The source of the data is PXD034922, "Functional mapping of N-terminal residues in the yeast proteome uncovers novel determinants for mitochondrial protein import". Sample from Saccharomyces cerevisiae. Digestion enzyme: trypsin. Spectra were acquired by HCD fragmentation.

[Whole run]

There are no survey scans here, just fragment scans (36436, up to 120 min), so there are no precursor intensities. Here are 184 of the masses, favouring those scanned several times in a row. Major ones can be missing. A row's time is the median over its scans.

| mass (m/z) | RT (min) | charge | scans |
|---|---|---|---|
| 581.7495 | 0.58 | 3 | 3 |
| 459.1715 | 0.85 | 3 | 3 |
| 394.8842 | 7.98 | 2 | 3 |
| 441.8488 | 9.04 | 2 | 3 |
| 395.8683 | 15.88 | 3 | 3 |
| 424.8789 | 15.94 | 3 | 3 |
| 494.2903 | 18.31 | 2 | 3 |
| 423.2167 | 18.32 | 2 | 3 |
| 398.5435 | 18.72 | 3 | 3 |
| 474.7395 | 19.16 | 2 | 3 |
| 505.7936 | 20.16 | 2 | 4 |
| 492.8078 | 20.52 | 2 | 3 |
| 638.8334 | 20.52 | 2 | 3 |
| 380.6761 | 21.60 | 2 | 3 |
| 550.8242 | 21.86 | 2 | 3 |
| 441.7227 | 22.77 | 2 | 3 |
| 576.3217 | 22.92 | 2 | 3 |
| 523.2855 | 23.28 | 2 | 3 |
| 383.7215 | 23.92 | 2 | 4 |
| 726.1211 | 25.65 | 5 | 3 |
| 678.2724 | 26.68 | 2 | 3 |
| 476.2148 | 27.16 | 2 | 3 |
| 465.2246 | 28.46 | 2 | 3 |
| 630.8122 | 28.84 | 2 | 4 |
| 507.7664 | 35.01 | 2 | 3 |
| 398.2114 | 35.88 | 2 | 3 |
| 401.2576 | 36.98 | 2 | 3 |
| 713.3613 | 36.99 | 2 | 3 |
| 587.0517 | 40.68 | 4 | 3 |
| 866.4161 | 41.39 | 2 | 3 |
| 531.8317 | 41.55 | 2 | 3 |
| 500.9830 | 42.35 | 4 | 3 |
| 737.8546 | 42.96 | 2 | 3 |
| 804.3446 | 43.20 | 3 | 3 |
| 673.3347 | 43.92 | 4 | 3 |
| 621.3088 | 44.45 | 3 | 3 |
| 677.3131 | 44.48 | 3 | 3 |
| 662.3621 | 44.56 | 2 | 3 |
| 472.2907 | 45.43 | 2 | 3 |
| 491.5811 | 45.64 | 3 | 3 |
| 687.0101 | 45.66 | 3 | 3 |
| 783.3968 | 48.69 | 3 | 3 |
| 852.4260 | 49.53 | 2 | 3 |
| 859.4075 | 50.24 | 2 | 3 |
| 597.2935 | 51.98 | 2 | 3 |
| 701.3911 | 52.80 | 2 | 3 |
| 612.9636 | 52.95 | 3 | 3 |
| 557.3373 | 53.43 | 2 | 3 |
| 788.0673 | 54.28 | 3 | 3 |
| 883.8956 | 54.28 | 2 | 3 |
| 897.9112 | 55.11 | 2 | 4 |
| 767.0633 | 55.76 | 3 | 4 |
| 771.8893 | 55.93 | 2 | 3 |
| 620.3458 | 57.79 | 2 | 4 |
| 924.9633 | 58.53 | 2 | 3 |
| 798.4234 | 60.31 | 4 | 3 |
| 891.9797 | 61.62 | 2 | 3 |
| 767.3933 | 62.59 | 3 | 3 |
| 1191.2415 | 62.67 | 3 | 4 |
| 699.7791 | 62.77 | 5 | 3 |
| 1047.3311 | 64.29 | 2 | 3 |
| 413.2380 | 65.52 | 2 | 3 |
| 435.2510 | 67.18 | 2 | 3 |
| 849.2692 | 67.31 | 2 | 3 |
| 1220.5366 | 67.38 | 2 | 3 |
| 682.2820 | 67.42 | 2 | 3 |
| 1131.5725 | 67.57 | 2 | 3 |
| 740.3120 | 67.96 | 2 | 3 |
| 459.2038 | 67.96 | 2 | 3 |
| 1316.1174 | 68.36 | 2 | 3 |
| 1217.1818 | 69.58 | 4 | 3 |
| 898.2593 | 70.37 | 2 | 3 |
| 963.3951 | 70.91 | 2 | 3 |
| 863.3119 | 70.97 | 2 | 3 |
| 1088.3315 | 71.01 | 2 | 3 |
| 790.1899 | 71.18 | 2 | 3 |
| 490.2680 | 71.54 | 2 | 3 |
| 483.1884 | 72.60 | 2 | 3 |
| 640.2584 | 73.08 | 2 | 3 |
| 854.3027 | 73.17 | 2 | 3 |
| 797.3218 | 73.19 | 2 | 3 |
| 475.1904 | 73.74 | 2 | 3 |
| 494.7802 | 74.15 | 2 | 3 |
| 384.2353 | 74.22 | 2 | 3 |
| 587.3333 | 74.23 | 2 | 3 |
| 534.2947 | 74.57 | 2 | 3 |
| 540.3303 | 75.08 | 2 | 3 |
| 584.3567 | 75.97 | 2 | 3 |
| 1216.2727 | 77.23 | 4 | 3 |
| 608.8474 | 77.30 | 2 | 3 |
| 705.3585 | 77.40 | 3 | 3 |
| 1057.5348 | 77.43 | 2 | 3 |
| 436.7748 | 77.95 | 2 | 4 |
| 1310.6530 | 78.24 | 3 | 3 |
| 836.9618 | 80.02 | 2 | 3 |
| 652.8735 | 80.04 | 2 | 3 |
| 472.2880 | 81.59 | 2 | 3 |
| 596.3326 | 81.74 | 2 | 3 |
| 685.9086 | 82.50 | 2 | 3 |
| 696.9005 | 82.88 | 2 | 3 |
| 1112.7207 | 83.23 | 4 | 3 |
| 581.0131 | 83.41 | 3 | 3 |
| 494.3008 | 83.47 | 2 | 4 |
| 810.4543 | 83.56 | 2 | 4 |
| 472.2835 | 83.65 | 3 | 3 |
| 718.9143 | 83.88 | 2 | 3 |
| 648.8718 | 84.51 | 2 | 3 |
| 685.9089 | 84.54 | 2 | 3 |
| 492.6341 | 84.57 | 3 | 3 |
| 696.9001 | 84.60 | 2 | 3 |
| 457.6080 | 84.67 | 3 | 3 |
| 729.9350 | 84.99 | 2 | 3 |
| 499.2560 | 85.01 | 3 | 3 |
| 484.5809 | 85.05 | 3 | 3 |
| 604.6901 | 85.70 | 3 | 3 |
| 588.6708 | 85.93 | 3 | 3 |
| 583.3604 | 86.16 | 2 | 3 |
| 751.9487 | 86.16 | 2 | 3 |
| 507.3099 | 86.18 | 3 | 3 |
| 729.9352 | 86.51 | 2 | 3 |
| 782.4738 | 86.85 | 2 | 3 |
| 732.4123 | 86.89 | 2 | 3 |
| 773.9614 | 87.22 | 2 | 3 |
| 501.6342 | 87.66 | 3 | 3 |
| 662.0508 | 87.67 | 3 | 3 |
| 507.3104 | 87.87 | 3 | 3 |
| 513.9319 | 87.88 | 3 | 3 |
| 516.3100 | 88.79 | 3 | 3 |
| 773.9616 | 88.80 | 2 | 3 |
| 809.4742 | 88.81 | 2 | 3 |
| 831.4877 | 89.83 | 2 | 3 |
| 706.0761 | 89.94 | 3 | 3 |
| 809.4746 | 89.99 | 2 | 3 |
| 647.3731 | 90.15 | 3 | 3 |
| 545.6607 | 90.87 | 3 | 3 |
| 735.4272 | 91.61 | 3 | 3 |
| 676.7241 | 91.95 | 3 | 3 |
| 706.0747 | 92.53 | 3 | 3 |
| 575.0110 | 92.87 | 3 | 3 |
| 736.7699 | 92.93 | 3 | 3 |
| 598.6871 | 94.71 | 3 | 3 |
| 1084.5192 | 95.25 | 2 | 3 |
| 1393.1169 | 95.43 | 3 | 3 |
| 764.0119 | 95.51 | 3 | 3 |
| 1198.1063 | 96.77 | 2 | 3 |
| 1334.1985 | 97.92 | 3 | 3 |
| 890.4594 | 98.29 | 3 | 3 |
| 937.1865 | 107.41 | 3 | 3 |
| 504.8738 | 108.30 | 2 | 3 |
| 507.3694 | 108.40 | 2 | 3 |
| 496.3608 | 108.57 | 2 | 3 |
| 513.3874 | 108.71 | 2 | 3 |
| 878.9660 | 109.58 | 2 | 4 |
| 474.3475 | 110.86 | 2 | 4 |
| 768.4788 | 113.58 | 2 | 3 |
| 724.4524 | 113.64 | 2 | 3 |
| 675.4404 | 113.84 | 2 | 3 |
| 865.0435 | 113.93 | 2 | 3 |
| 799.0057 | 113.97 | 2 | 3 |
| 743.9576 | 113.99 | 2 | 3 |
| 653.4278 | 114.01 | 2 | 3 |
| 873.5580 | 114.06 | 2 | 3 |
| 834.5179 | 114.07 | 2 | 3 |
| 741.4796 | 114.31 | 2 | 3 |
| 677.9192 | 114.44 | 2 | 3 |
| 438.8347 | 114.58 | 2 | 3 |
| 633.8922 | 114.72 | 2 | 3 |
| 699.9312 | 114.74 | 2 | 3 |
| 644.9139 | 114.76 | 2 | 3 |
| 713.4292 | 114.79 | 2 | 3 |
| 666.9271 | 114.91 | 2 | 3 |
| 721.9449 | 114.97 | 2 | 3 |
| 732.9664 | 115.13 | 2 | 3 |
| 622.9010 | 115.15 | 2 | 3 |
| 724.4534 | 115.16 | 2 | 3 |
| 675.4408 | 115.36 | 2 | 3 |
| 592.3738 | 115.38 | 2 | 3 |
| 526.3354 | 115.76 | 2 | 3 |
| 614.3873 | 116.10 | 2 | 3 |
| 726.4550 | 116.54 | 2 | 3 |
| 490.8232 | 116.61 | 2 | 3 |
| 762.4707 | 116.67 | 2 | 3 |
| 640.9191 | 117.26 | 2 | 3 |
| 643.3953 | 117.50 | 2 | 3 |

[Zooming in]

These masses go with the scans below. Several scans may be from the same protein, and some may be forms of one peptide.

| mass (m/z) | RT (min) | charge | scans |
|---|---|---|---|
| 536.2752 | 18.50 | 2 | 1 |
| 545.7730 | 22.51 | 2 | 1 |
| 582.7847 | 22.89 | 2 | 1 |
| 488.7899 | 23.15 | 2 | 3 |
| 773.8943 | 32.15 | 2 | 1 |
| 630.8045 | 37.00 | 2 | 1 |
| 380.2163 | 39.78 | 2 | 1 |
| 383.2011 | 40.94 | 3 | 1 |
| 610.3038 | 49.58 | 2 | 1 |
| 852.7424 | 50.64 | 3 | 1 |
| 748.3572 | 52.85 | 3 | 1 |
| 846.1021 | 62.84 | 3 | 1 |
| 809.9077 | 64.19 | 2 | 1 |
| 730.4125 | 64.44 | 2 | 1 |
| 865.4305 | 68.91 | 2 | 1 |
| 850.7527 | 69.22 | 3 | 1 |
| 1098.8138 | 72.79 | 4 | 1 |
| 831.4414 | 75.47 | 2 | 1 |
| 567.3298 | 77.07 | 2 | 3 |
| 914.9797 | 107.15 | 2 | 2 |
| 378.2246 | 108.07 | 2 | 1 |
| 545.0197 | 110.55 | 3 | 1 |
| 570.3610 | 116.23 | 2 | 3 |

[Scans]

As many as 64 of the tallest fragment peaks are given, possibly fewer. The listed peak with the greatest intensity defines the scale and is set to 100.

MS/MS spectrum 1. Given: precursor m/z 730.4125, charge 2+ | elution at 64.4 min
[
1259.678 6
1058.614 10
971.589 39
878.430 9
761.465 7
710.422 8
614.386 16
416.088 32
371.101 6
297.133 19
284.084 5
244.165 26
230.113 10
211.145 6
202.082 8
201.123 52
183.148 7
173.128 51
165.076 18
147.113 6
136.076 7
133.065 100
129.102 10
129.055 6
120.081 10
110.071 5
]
Proposed sequence: SLNSSPLFGLSIPK (confidence 99%)
Peaks accounted for:
[
1259.678 6 (?)
1058.614 10 (y10)
971.589 39 (y9)
878.430 9 (?)
761.465 7 (?)
710.422 8 (?)
614.386 16 (y6)
416.088 32 (?)
371.101 6 (?)
297.133 19 (?)
284.084 5 (?)
244.165 26 (y2)
230.113 10 (?)
211.145 6 (int PL)
202.082 8 (int NS)
201.123 52 (b2)
183.148 7 (int PL-CO)
173.128 51 (a2)
165.076 18 (?)
147.113 6 (y1)
136.076 7 (?)
133.065 100 (?)
129.102 10 (y1-H2O)
129.055 6 (?)
120.081 10 (Imm-F)
110.071 5 (?)
]

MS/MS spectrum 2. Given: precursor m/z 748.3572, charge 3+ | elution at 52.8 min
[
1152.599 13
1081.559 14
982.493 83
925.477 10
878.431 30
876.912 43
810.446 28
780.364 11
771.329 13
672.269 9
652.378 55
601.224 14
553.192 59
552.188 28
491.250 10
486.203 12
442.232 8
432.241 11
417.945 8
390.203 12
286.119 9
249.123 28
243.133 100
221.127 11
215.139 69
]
Proposed sequence: LEFTPGMAEDAVGDSAPLSHAK (confidence 90%)
Peaks accounted for:
[
1152.599 13 (y12)
1081.559 14 (y11)
982.493 83 (y10)
925.477 10 (y9)
878.431 30 (?)
876.912 43 (y18(2+))
810.446 28 (y8)
780.364 11 (?)
771.329 13 (?)
672.269 9 (?)
652.378 55 (y6)
601.224 14 (int PGMAED)
553.192 59 (?)
552.188 28 (?)
491.250 10 (b4)
486.203 12 (int PGMAE)
442.232 8 (?)
432.241 11 (?)
417.945 8 (?)
390.203 12 (b3)
286.119 9 (int PGM)
249.123 28 (int FT)
243.133 100 (b2)
221.127 11 (int FT-CO)
215.139 69 (a2)
]

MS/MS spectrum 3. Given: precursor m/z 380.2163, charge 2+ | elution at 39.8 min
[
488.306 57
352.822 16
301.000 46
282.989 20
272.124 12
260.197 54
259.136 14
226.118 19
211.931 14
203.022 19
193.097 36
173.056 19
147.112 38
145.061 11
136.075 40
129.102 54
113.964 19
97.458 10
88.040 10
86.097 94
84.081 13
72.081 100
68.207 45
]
Proposed sequence: DGVLDIK (confidence 90%)
Peaks accounted for:
[
488.306 57 (y4)
352.822 16 (?)
301.000 46 (?)
282.989 20 (?)
272.124 12 (b3)
260.197 54 (y2)
259.136 14 (?)
226.118 19 (?)
211.931 14 (?)
203.022 19 (?)
193.097 36 (?)
173.056 19 (b2)
147.112 38 (y1)
145.061 11 (a2)
136.075 40 (?)
129.102 54 (y1-H2O)
113.964 19 (?)
97.458 10 (?)
88.040 10 (a1)
86.097 94 (Imm-L/I)
84.081 13 (Imm-K-NH3)
72.081 100 (Imm-V)
68.207 45 (?)
]

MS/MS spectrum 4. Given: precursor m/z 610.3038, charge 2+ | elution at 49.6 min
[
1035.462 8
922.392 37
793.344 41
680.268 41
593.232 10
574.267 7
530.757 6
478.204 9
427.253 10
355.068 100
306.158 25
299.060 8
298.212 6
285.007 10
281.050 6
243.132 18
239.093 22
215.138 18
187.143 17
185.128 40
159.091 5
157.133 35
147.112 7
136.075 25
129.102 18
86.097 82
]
Proposed sequence: ALIELSN(+0.98)GDMR (confidence 98%)
Peaks accounted for:
[
1035.462 8 (y9)
922.392 37 (y8)
793.344 41 (y7)
680.268 41 (y6)
593.232 10 (y5)
574.267 7 (?)
530.757 6 (?)
478.204 9 (y4)
427.253 10 (b4)
355.068 100 (?)
306.158 25 (y2)
299.060 8 (?)
298.212 6 (b3)
285.007 10 (?)
281.050 6 (?)
243.132 18 (int IE)
239.093 22 (?)
215.138 18 (int IE-CO)
187.143 17 (?)
185.128 40 (b2)
159.091 5 (?)
157.133 35 (a2)
147.112 7 (?)
136.075 25 (?)
129.102 18 (?)
86.097 82 (Imm-L/I)
]

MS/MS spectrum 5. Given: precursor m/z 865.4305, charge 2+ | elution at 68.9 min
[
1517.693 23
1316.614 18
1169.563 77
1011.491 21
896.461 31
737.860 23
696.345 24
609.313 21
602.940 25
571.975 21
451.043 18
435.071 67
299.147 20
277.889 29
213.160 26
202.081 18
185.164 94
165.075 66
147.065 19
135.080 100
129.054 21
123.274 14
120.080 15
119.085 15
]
Proposed sequence: VISNFGTDSISWFTR (confidence 99%)
Peaks accounted for:
[
1517.693 23 (y13)
1316.614 18 (y11)
1169.563 77 (y10)
1011.491 21 (y8)
896.461 31 (y7)
737.860 23 (?)
696.345 24 (y5)
609.313 21 (y4)
602.940 25 (?)
571.975 21 (?)
451.043 18 (?)
435.071 67 (?)
299.147 20 (?)
277.889 29 (?)
213.160 26 (b2)
202.081 18 (int SN)
185.164 94 (a2)
165.075 66 (?)
147.065 19 (?)
135.080 100 (?)
129.054 21 (?)
123.274 14 (?)
120.080 15 (Imm-F)
119.085 15 (?)
]

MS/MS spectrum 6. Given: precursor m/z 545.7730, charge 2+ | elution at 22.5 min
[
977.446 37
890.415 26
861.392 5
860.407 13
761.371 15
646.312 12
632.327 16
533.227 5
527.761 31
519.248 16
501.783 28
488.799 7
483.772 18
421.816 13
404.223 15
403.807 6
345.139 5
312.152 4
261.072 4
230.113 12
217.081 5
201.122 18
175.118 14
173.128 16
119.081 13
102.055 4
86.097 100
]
Proposed sequence: ISEELDTQR (confidence 99%)
Peaks accounted for:
[
977.446 37 (y8)
890.415 26 (y7)
861.392 5 (?)
860.407 13 (?)
761.371 15 (y6)
646.312 12 (?)
632.327 16 (y5)
533.227 5 (?)
527.761 31 (?)
519.248 16 (y4)
501.783 28 (?)
488.799 7 (?)
483.772 18 (?)
421.816 13 (?)
404.223 15 (y3)
403.807 6 (?)
345.139 5 (int DTQ)
312.152 4 (b3-H2O)
261.072 4 (?)
230.113 12 (int TQ)
217.081 5 (int SE)
201.122 18 (b2)
175.118 14 (y1)
173.128 16 (a2)
119.081 13 (?)
102.055 4 (Imm-E)
86.097 100 (Imm-L/I)
]

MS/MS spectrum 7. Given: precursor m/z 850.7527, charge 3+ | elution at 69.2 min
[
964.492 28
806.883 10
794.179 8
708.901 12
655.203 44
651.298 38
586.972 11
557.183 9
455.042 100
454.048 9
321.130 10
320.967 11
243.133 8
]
Proposed sequence: IEELYHLMSDQNLSLLPDYEK (confidence 60%); something unlisted (confidence 40%)
Peaks accounted for:
[
964.492 28 (y8)
806.883 10 (?)
794.179 8 (?)
708.901 12 (?)
655.203 44 (?)
651.298 38 (y5)
586.972 11 (?)
557.183 9 (?)
455.042 100 (?)
454.048 9 (?)
321.130 10 (?)
320.967 11 (?)
243.133 8 (b2)
]

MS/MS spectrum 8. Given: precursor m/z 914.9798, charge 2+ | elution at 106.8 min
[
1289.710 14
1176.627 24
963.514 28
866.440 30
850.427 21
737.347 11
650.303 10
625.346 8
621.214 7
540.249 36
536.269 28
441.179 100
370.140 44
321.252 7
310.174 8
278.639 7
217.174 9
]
Proposed sequence: FFARMVNISIYQPSR (confidence 60%); something unlisted (confidence 40%)
Peaks accounted for:
[
1289.710 14 (?)
1176.627 24 (y10)
963.514 28 (y8)
866.440 30 (b7)
850.427 21 (y7)
737.347 11 (?)
650.303 10 (?)
625.346 8 (?)
621.214 7 (?)
540.249 36 (?)
536.269 28 (?)
441.179 100 (?)
370.140 44 (?)
321.252 7 (?)
310.174 8 (?)
278.639 7 (?)
217.174 9 (?)
]

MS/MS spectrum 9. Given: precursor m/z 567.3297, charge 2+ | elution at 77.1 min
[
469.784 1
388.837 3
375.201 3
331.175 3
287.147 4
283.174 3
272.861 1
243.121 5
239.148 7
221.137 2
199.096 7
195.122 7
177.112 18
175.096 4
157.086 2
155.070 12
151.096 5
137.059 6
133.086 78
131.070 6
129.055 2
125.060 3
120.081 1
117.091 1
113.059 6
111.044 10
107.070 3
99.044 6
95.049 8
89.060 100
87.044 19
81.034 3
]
Proposed sequence: ASLFAQGKRR (confidence 60%); something unlisted (confidence 40%)
Peaks accounted for:
[
469.784 1 (?)
388.837 3 (?)
375.201 3 (?)
331.175 3 (?)
287.147 4 (?)
283.174 3 (?)
272.861 1 (?)
243.121 5 (?)
239.148 7 (?)
221.137 2 (?)
199.096 7 (?)
195.122 7 (?)
177.112 18 (?)
175.096 4 (?)
157.086 2 (?)
155.070 12 (?)
151.096 5 (?)
137.059 6 (?)
133.086 78 (?)
131.070 6 (?)
129.055 2 (?)
125.060 3 (?)
120.081 1 (Imm-F)
117.091 1 (?)
113.059 6 (?)
111.044 10 (?)
107.070 3 (?)
99.044 6 (?)
95.049 8 (?)
89.060 100 (?)
87.044 19 (?)
81.034 3 (?)
]

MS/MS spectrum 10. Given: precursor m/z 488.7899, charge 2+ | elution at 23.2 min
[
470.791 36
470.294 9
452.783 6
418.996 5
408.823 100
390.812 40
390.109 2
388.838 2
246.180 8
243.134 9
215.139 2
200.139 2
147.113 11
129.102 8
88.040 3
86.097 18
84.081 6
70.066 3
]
Proposed sequence: no reliable match

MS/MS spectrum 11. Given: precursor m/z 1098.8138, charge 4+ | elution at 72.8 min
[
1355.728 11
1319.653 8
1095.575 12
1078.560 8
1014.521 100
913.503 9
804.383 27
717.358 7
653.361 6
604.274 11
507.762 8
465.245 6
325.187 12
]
Proposed sequence: FIPVQSLQSINQPPNMMPVTHVSTTPNLGTFPISINDNNK picked at isotope +1 (confidence 55%); something unlisted (confidence 45%)
Peaks accounted for:
[
1355.728 11 (b12)
1319.653 8 (y12)
1095.575 12 (?)
1078.560 8 (?)
1014.521 100 (y9)
913.503 9 (b8)
804.383 27 (y7)
717.358 7 (y6)
653.361 6 (int PVQSLQ)
604.274 11 (y5)
507.762 8 (y9(2+))
465.245 6 (?)
325.187 12 (int PVQ)
]

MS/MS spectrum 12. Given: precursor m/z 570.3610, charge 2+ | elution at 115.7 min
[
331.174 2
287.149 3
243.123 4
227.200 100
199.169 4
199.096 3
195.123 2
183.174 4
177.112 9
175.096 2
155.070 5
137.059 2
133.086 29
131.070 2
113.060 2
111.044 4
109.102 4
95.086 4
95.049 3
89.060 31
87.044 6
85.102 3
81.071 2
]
Proposed sequence: KIEPGKLNIK (confidence 40%); something unlisted (confidence 60%)
Peaks accounted for: -

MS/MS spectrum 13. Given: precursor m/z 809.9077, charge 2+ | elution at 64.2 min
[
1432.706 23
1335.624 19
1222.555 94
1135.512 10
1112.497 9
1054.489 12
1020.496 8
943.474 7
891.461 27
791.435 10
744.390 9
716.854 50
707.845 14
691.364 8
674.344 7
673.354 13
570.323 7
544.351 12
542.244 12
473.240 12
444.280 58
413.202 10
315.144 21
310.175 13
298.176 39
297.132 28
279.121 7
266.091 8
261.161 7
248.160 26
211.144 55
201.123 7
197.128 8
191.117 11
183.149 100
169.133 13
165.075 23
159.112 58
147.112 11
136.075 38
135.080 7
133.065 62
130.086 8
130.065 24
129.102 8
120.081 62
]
Proposed sequence: SVPLSDEFASLYYK (confidence 99%)
Peaks accounted for:
[
1432.706 23 (y12)
1335.624 19 (y11)
1222.555 94 (y10)
1135.512 10 (y9)
1112.497 9 (?)
1054.489 12 (?)
1020.496 8 (y8)
943.474 7 (?)
891.461 27 (y7)
791.435 10 (?)
744.390 9 (y6)
716.854 50 (y12(2+))
707.845 14 (y12-H2O(2+))
691.364 8 (?)
674.344 7 (?)
673.354 13 (y5)
570.323 7 (?)
544.351 12 (?)
542.244 12 (int PLSDE)
473.240 12 (y3)
444.280 58 (?)
413.202 10 (int PLSD)
315.144 21 (?)
310.175 13 (y2)
298.176 39 (int PLS)
297.132 28 (?)
279.121 7 (?)
266.091 8 (?)
261.161 7 (?)
248.160 26 (?)
211.144 55 (int PL)
201.123 7 (int LS)
197.128 8 (int VP)
191.117 11 (?)
183.149 100 (int PL-CO)
169.133 13 (int VP-CO)
165.075 23 (?)
159.112 58 (a2)
147.112 11 (y1)
136.075 38 (Imm-Y)
135.080 7 (?)
133.065 62 (?)
130.086 8 (y1-NH3)
130.065 24 (?)
129.102 8 (y1-H2O)
120.081 62 (Imm-F)
]

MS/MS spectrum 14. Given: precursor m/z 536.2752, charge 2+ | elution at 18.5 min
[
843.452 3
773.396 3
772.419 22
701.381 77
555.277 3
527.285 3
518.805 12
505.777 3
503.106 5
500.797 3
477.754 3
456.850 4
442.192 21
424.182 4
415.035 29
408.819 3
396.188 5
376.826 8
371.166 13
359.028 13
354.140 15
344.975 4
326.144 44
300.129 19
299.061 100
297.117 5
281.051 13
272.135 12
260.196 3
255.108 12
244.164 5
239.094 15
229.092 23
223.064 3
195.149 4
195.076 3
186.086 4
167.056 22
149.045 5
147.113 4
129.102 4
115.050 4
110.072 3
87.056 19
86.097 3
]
Proposed sequence: GGNAAPSAADIK (confidence 99%)
Peaks accounted for:
[
843.452 3 (y9)
773.396 3 (?)
772.419 22 (y8)
701.381 77 (y7)
555.277 3 (int PSAADI)
527.285 3 (?)
518.805 12 (?)
505.777 3 (?)
503.106 5 (?)
500.797 3 (?)
477.754 3 (?)
456.850 4 (?)
442.192 21 (int PSAAD)
424.182 4 (?)
415.035 29 (?)
408.819 3 (?)
396.188 5 (?)
376.826 8 (?)
371.166 13 (b5)
359.028 13 (?)
354.140 15 (b5-NH3)
344.975 4 (?)
326.144 44 (?)
300.129 19 (b4)
299.061 100 (?)
297.117 5 (?)
281.051 13 (?)
272.135 12 (a4)
260.196 3 (y2)
255.108 12 (?)
244.164 5 (?)
239.094 15 (?)
229.092 23 (b3)
223.064 3 (?)
195.149 4 (?)
195.076 3 (?)
186.086 4 (?)
167.056 22 (?)
149.045 5 (?)
147.113 4 (y1)
129.102 4 (y1-H2O)
115.050 4 (b2)
110.072 3 (?)
87.056 19 (a2)
86.097 3 (Imm-L/I)
]

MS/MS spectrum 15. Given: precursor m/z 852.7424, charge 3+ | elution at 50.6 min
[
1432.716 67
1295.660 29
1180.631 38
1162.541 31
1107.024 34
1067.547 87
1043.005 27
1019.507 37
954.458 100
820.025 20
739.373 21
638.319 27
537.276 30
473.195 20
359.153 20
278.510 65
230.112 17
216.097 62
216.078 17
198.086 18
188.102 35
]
Proposed sequence: NTQEFNYVQHDILTNTTAQYR (confidence 99%)
Peaks accounted for:
[
1432.716 67 (y12)
1295.660 29 (y11)
1180.631 38 (y10)
1162.541 31 (y19-NH3(2+))
1107.024 34 (y18(2+))
1067.547 87 (y9)
1043.005 27 (?)
1019.507 37 (?)
954.458 100 (y8)
820.025 20 (?)
739.373 21 (y6)
638.319 27 (y5)
537.276 30 (y4)
473.195 20 (b4)
359.153 20 (int TQE)
278.510 65 (?)
230.112 17 (int TQ)
216.097 62 (b2)
216.078 17 (?)
198.086 18 (b2-H2O)
188.102 35 (a2)
]

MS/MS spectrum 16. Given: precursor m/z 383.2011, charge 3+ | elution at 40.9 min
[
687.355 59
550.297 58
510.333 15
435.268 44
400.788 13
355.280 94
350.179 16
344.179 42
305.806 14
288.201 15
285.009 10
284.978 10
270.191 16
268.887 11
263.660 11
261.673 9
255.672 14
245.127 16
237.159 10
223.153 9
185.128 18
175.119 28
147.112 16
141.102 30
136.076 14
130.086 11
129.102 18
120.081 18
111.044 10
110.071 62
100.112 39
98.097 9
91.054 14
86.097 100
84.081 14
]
Proposed sequence: no confident match

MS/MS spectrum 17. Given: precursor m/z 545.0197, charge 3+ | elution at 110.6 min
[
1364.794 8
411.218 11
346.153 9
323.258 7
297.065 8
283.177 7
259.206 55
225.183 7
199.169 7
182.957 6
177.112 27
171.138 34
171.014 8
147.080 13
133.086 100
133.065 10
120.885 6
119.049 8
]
Proposed sequence: no confident match

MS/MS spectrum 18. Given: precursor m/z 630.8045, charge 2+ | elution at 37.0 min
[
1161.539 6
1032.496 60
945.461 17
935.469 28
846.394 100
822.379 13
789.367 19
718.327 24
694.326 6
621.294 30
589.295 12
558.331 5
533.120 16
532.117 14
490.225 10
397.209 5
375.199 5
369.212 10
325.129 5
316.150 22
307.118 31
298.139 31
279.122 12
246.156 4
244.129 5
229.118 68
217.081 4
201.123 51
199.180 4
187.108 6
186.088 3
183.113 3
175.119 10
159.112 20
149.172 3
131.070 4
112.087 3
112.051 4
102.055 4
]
Proposed sequence: VESVGAEVDEAR (confidence 99%)
Peaks accounted for:
[
1161.539 6 (y11)
1032.496 60 (y10)
945.461 17 (y9)
935.469 28 (?)
846.394 100 (y8)
822.379 13 (?)
789.367 19 (y7)
718.327 24 (?)
694.326 6 (?)
621.294 30 (?)
589.295 12 (y5)
558.331 5 (?)
533.120 16 (?)
532.117 14 (?)
490.225 10 (y4)
397.209 5 (b4-H2O)
375.199 5 (y3)
369.212 10 (?)
325.129 5 (?)
316.150 22 (b3)
307.118 31 (?)
298.139 31 (b3-H2O)
279.122 12 (?)
246.156 4 (y2)
244.129 5 (int SVG)
229.118 68 (b2)
217.081 4 (int ES)
201.123 51 (a2)
199.180 4 (?)
187.108 6 (int SV)
186.088 3 (?)
183.113 3 (?)
175.119 10 (y1)
159.112 20 (int SV-CO)
149.172 3 (?)
131.070 4 (?)
112.087 3 (Imm-R-NH3)
112.051 4 (?)
102.055 4 (Imm-E)
]

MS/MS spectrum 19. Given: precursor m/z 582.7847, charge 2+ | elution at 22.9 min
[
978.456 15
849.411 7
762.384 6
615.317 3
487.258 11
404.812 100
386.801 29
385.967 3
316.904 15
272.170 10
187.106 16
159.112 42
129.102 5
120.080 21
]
Proposed sequence: SVESFQSPQR (confidence 99%)
Peaks accounted for:
[
978.456 15 (y8)
849.411 7 (y7)
762.384 6 (y6)
615.317 3 (y5)
487.258 11 (y4)
404.812 100 (?)
386.801 29 (?)
385.967 3 (?)
316.904 15 (?)
272.170 10 (?)
187.106 16 (b2)
159.112 42 (a2)
129.102 5 (?)
120.080 21 (Imm-F)
]

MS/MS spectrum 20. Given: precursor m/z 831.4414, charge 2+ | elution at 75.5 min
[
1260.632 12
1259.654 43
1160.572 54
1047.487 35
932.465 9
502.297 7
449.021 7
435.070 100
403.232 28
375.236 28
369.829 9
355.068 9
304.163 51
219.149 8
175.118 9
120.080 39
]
Proposed sequence: VGFVVLDEADTLLDR (confidence 99%)
Peaks accounted for:
[
1260.632 12 (?)
1259.654 43 (b12)
1160.572 54 (y10)
1047.487 35 (y9)
932.465 9 (y8)
502.297 7 (b5)
449.021 7 (?)
435.070 100 (?)
403.232 28 (b4)
375.236 28 (a4)
369.829 9 (?)
355.068 9 (?)
304.163 51 (b3)
219.149 8 (?)
175.118 9 (y1)
120.080 39 (Imm-F)
]

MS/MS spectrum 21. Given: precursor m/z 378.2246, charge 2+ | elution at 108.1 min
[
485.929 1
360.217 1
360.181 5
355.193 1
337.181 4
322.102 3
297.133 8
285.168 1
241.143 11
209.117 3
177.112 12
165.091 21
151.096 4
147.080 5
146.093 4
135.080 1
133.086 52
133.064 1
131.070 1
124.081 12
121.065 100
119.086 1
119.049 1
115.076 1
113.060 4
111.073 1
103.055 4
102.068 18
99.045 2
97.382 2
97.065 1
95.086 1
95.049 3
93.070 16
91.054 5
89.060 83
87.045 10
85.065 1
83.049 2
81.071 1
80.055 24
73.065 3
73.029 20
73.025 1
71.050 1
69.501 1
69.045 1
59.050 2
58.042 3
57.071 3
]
Proposed sequence: unidentified

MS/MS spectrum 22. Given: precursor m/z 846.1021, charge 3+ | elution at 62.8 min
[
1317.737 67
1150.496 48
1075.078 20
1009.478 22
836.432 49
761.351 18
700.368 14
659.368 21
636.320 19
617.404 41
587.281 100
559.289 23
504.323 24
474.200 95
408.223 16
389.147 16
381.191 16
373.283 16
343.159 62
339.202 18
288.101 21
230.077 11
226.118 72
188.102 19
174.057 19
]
Proposed sequence: (+42.01)-MNTPQISLYEPGTILTVGSHHAK (confidence 90%)
Peaks accounted for:
[
1317.737 67 (y13)
1150.496 48 (?)
1075.078 20 (?)
1009.478 22 (?)
836.432 49 (y8)
761.351 18 (?)
700.368 14 (?)
659.368 21 (y13(2+))
636.320 19 (y6)
617.404 41 (?)
587.281 100 (?)
559.289 23 (?)
504.323 24 (?)
474.200 95 (?)
408.223 16 (?)
389.147 16 (b3)
381.191 16 (?)
373.283 16 (?)
343.159 62 (?)
339.202 18 (int PQI)
288.101 21 (b2)
230.077 11 (?)
226.118 72 (?)
188.102 19 (?)
174.057 19 (b1)
]

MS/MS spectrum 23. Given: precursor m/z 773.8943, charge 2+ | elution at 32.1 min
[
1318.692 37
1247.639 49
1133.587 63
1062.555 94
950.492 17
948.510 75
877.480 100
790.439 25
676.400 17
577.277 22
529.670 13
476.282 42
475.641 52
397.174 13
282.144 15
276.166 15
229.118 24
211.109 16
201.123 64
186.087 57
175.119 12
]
Proposed sequence: EVANANASNSLSITR (confidence 99%)
Peaks accounted for:
[
1318.692 37 (?)
1247.639 49 (y12)
1133.587 63 (y11)
1062.555 94 (y10)
950.492 17 (?)
948.510 75 (y9)
877.480 100 (y8)
790.439 25 (y7)
676.400 17 (y6)
577.277 22 (?)
529.670 13 (?)
476.282 42 (y4)
475.641 52 (?)
397.174 13 (b4-NH3)
282.144 15 (b3-H2O)
276.166 15 (y2)
229.118 24 (b2)
211.109 16 (b2-H2O)
201.123 64 (a2)
186.087 57 (int AN)
175.119 12 (y1)
]

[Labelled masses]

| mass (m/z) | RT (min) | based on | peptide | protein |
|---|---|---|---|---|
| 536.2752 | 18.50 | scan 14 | GGNAAPSAADIK | RPP2B |
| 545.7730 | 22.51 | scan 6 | ISEELDTQR | PXR1 |
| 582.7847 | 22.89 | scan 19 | SVESFQSPQR | PRK1 |
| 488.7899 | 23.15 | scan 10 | not assigned | - |
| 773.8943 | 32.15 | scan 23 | EVANANASNSLSITR | SKI2 |
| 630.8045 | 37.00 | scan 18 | VESVGAEVDEAR | RPP2B |
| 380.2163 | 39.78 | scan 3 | DGVLDIK | PRK1 |
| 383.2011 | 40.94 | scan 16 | not assigned | - |
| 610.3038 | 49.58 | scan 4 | ALIELSN(+0.98)GDMR | RFC3 |
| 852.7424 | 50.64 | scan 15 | NTQEFNYVQHDILTNTTAQYR | PRK1 |
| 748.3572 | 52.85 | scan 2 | LEFTPGMAEDAVGDSAPLSHAK | POL12 |
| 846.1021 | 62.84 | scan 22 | (+42.01)-MNTPQISLYEPGTILTVGSHHAK | PRK1 |
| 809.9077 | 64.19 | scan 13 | SVPLSDEFASLYYK | PRK1 |
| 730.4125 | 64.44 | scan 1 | SLNSSPLFGLSIPK | POL12 |
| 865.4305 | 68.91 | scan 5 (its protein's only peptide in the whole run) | VISNFGTDSISWFTR | VAM6 (rests on one peptide) |
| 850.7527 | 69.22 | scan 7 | IEELYHLMSDQNLSLLPDYEK (uncertain) | SKI2, if the peptide is right |
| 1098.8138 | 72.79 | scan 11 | FIPVQSLQSINQPPNMMPVTHVSTTPNLGTFPISINDNNK picked at isotope +1 (uncertain) | PRK1, if the peptide is right |
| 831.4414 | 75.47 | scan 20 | VGFVVLDEADTLLDR | MRH4 |
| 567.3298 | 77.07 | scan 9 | ASLFAQGKRR (uncertain) | RPL42A, if the peptide is right |
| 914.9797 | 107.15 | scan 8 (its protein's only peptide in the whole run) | FFARMVNISIYQPSR (uncertain) | YBR076C-A, if the peptide is right (rests on one peptide) |
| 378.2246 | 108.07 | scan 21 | not assigned | - |
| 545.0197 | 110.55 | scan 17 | not assigned | - |
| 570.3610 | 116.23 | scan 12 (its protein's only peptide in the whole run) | KIEPGKLNIK (only a guess) | HCA4 (or a close relative), if the peptide is right (rests on one peptide) |

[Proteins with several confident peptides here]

- Scans 1 and 2: 2 peptides of DNA polymerase alpha subunit B (POL12, P38121). These scans cover residues 97-110 and 150-171 of its 705 residues.
- Scans 3, 13, 15, 19 and 22: 5 peptides of Actin-regulating kinase PRK1 (PRK1, P40494). These scans cover residues 1-23, 189-209, 402-415, 428-437 and 732-738 of its 810 residues. Scan 11 may belong here too.
- Scans 14 and 18: 2 peptides of Large ribosomal subunit protein P2B (RPP2B, P02400). These scans cover residues 13-24 and 27-38 of its 110 residues.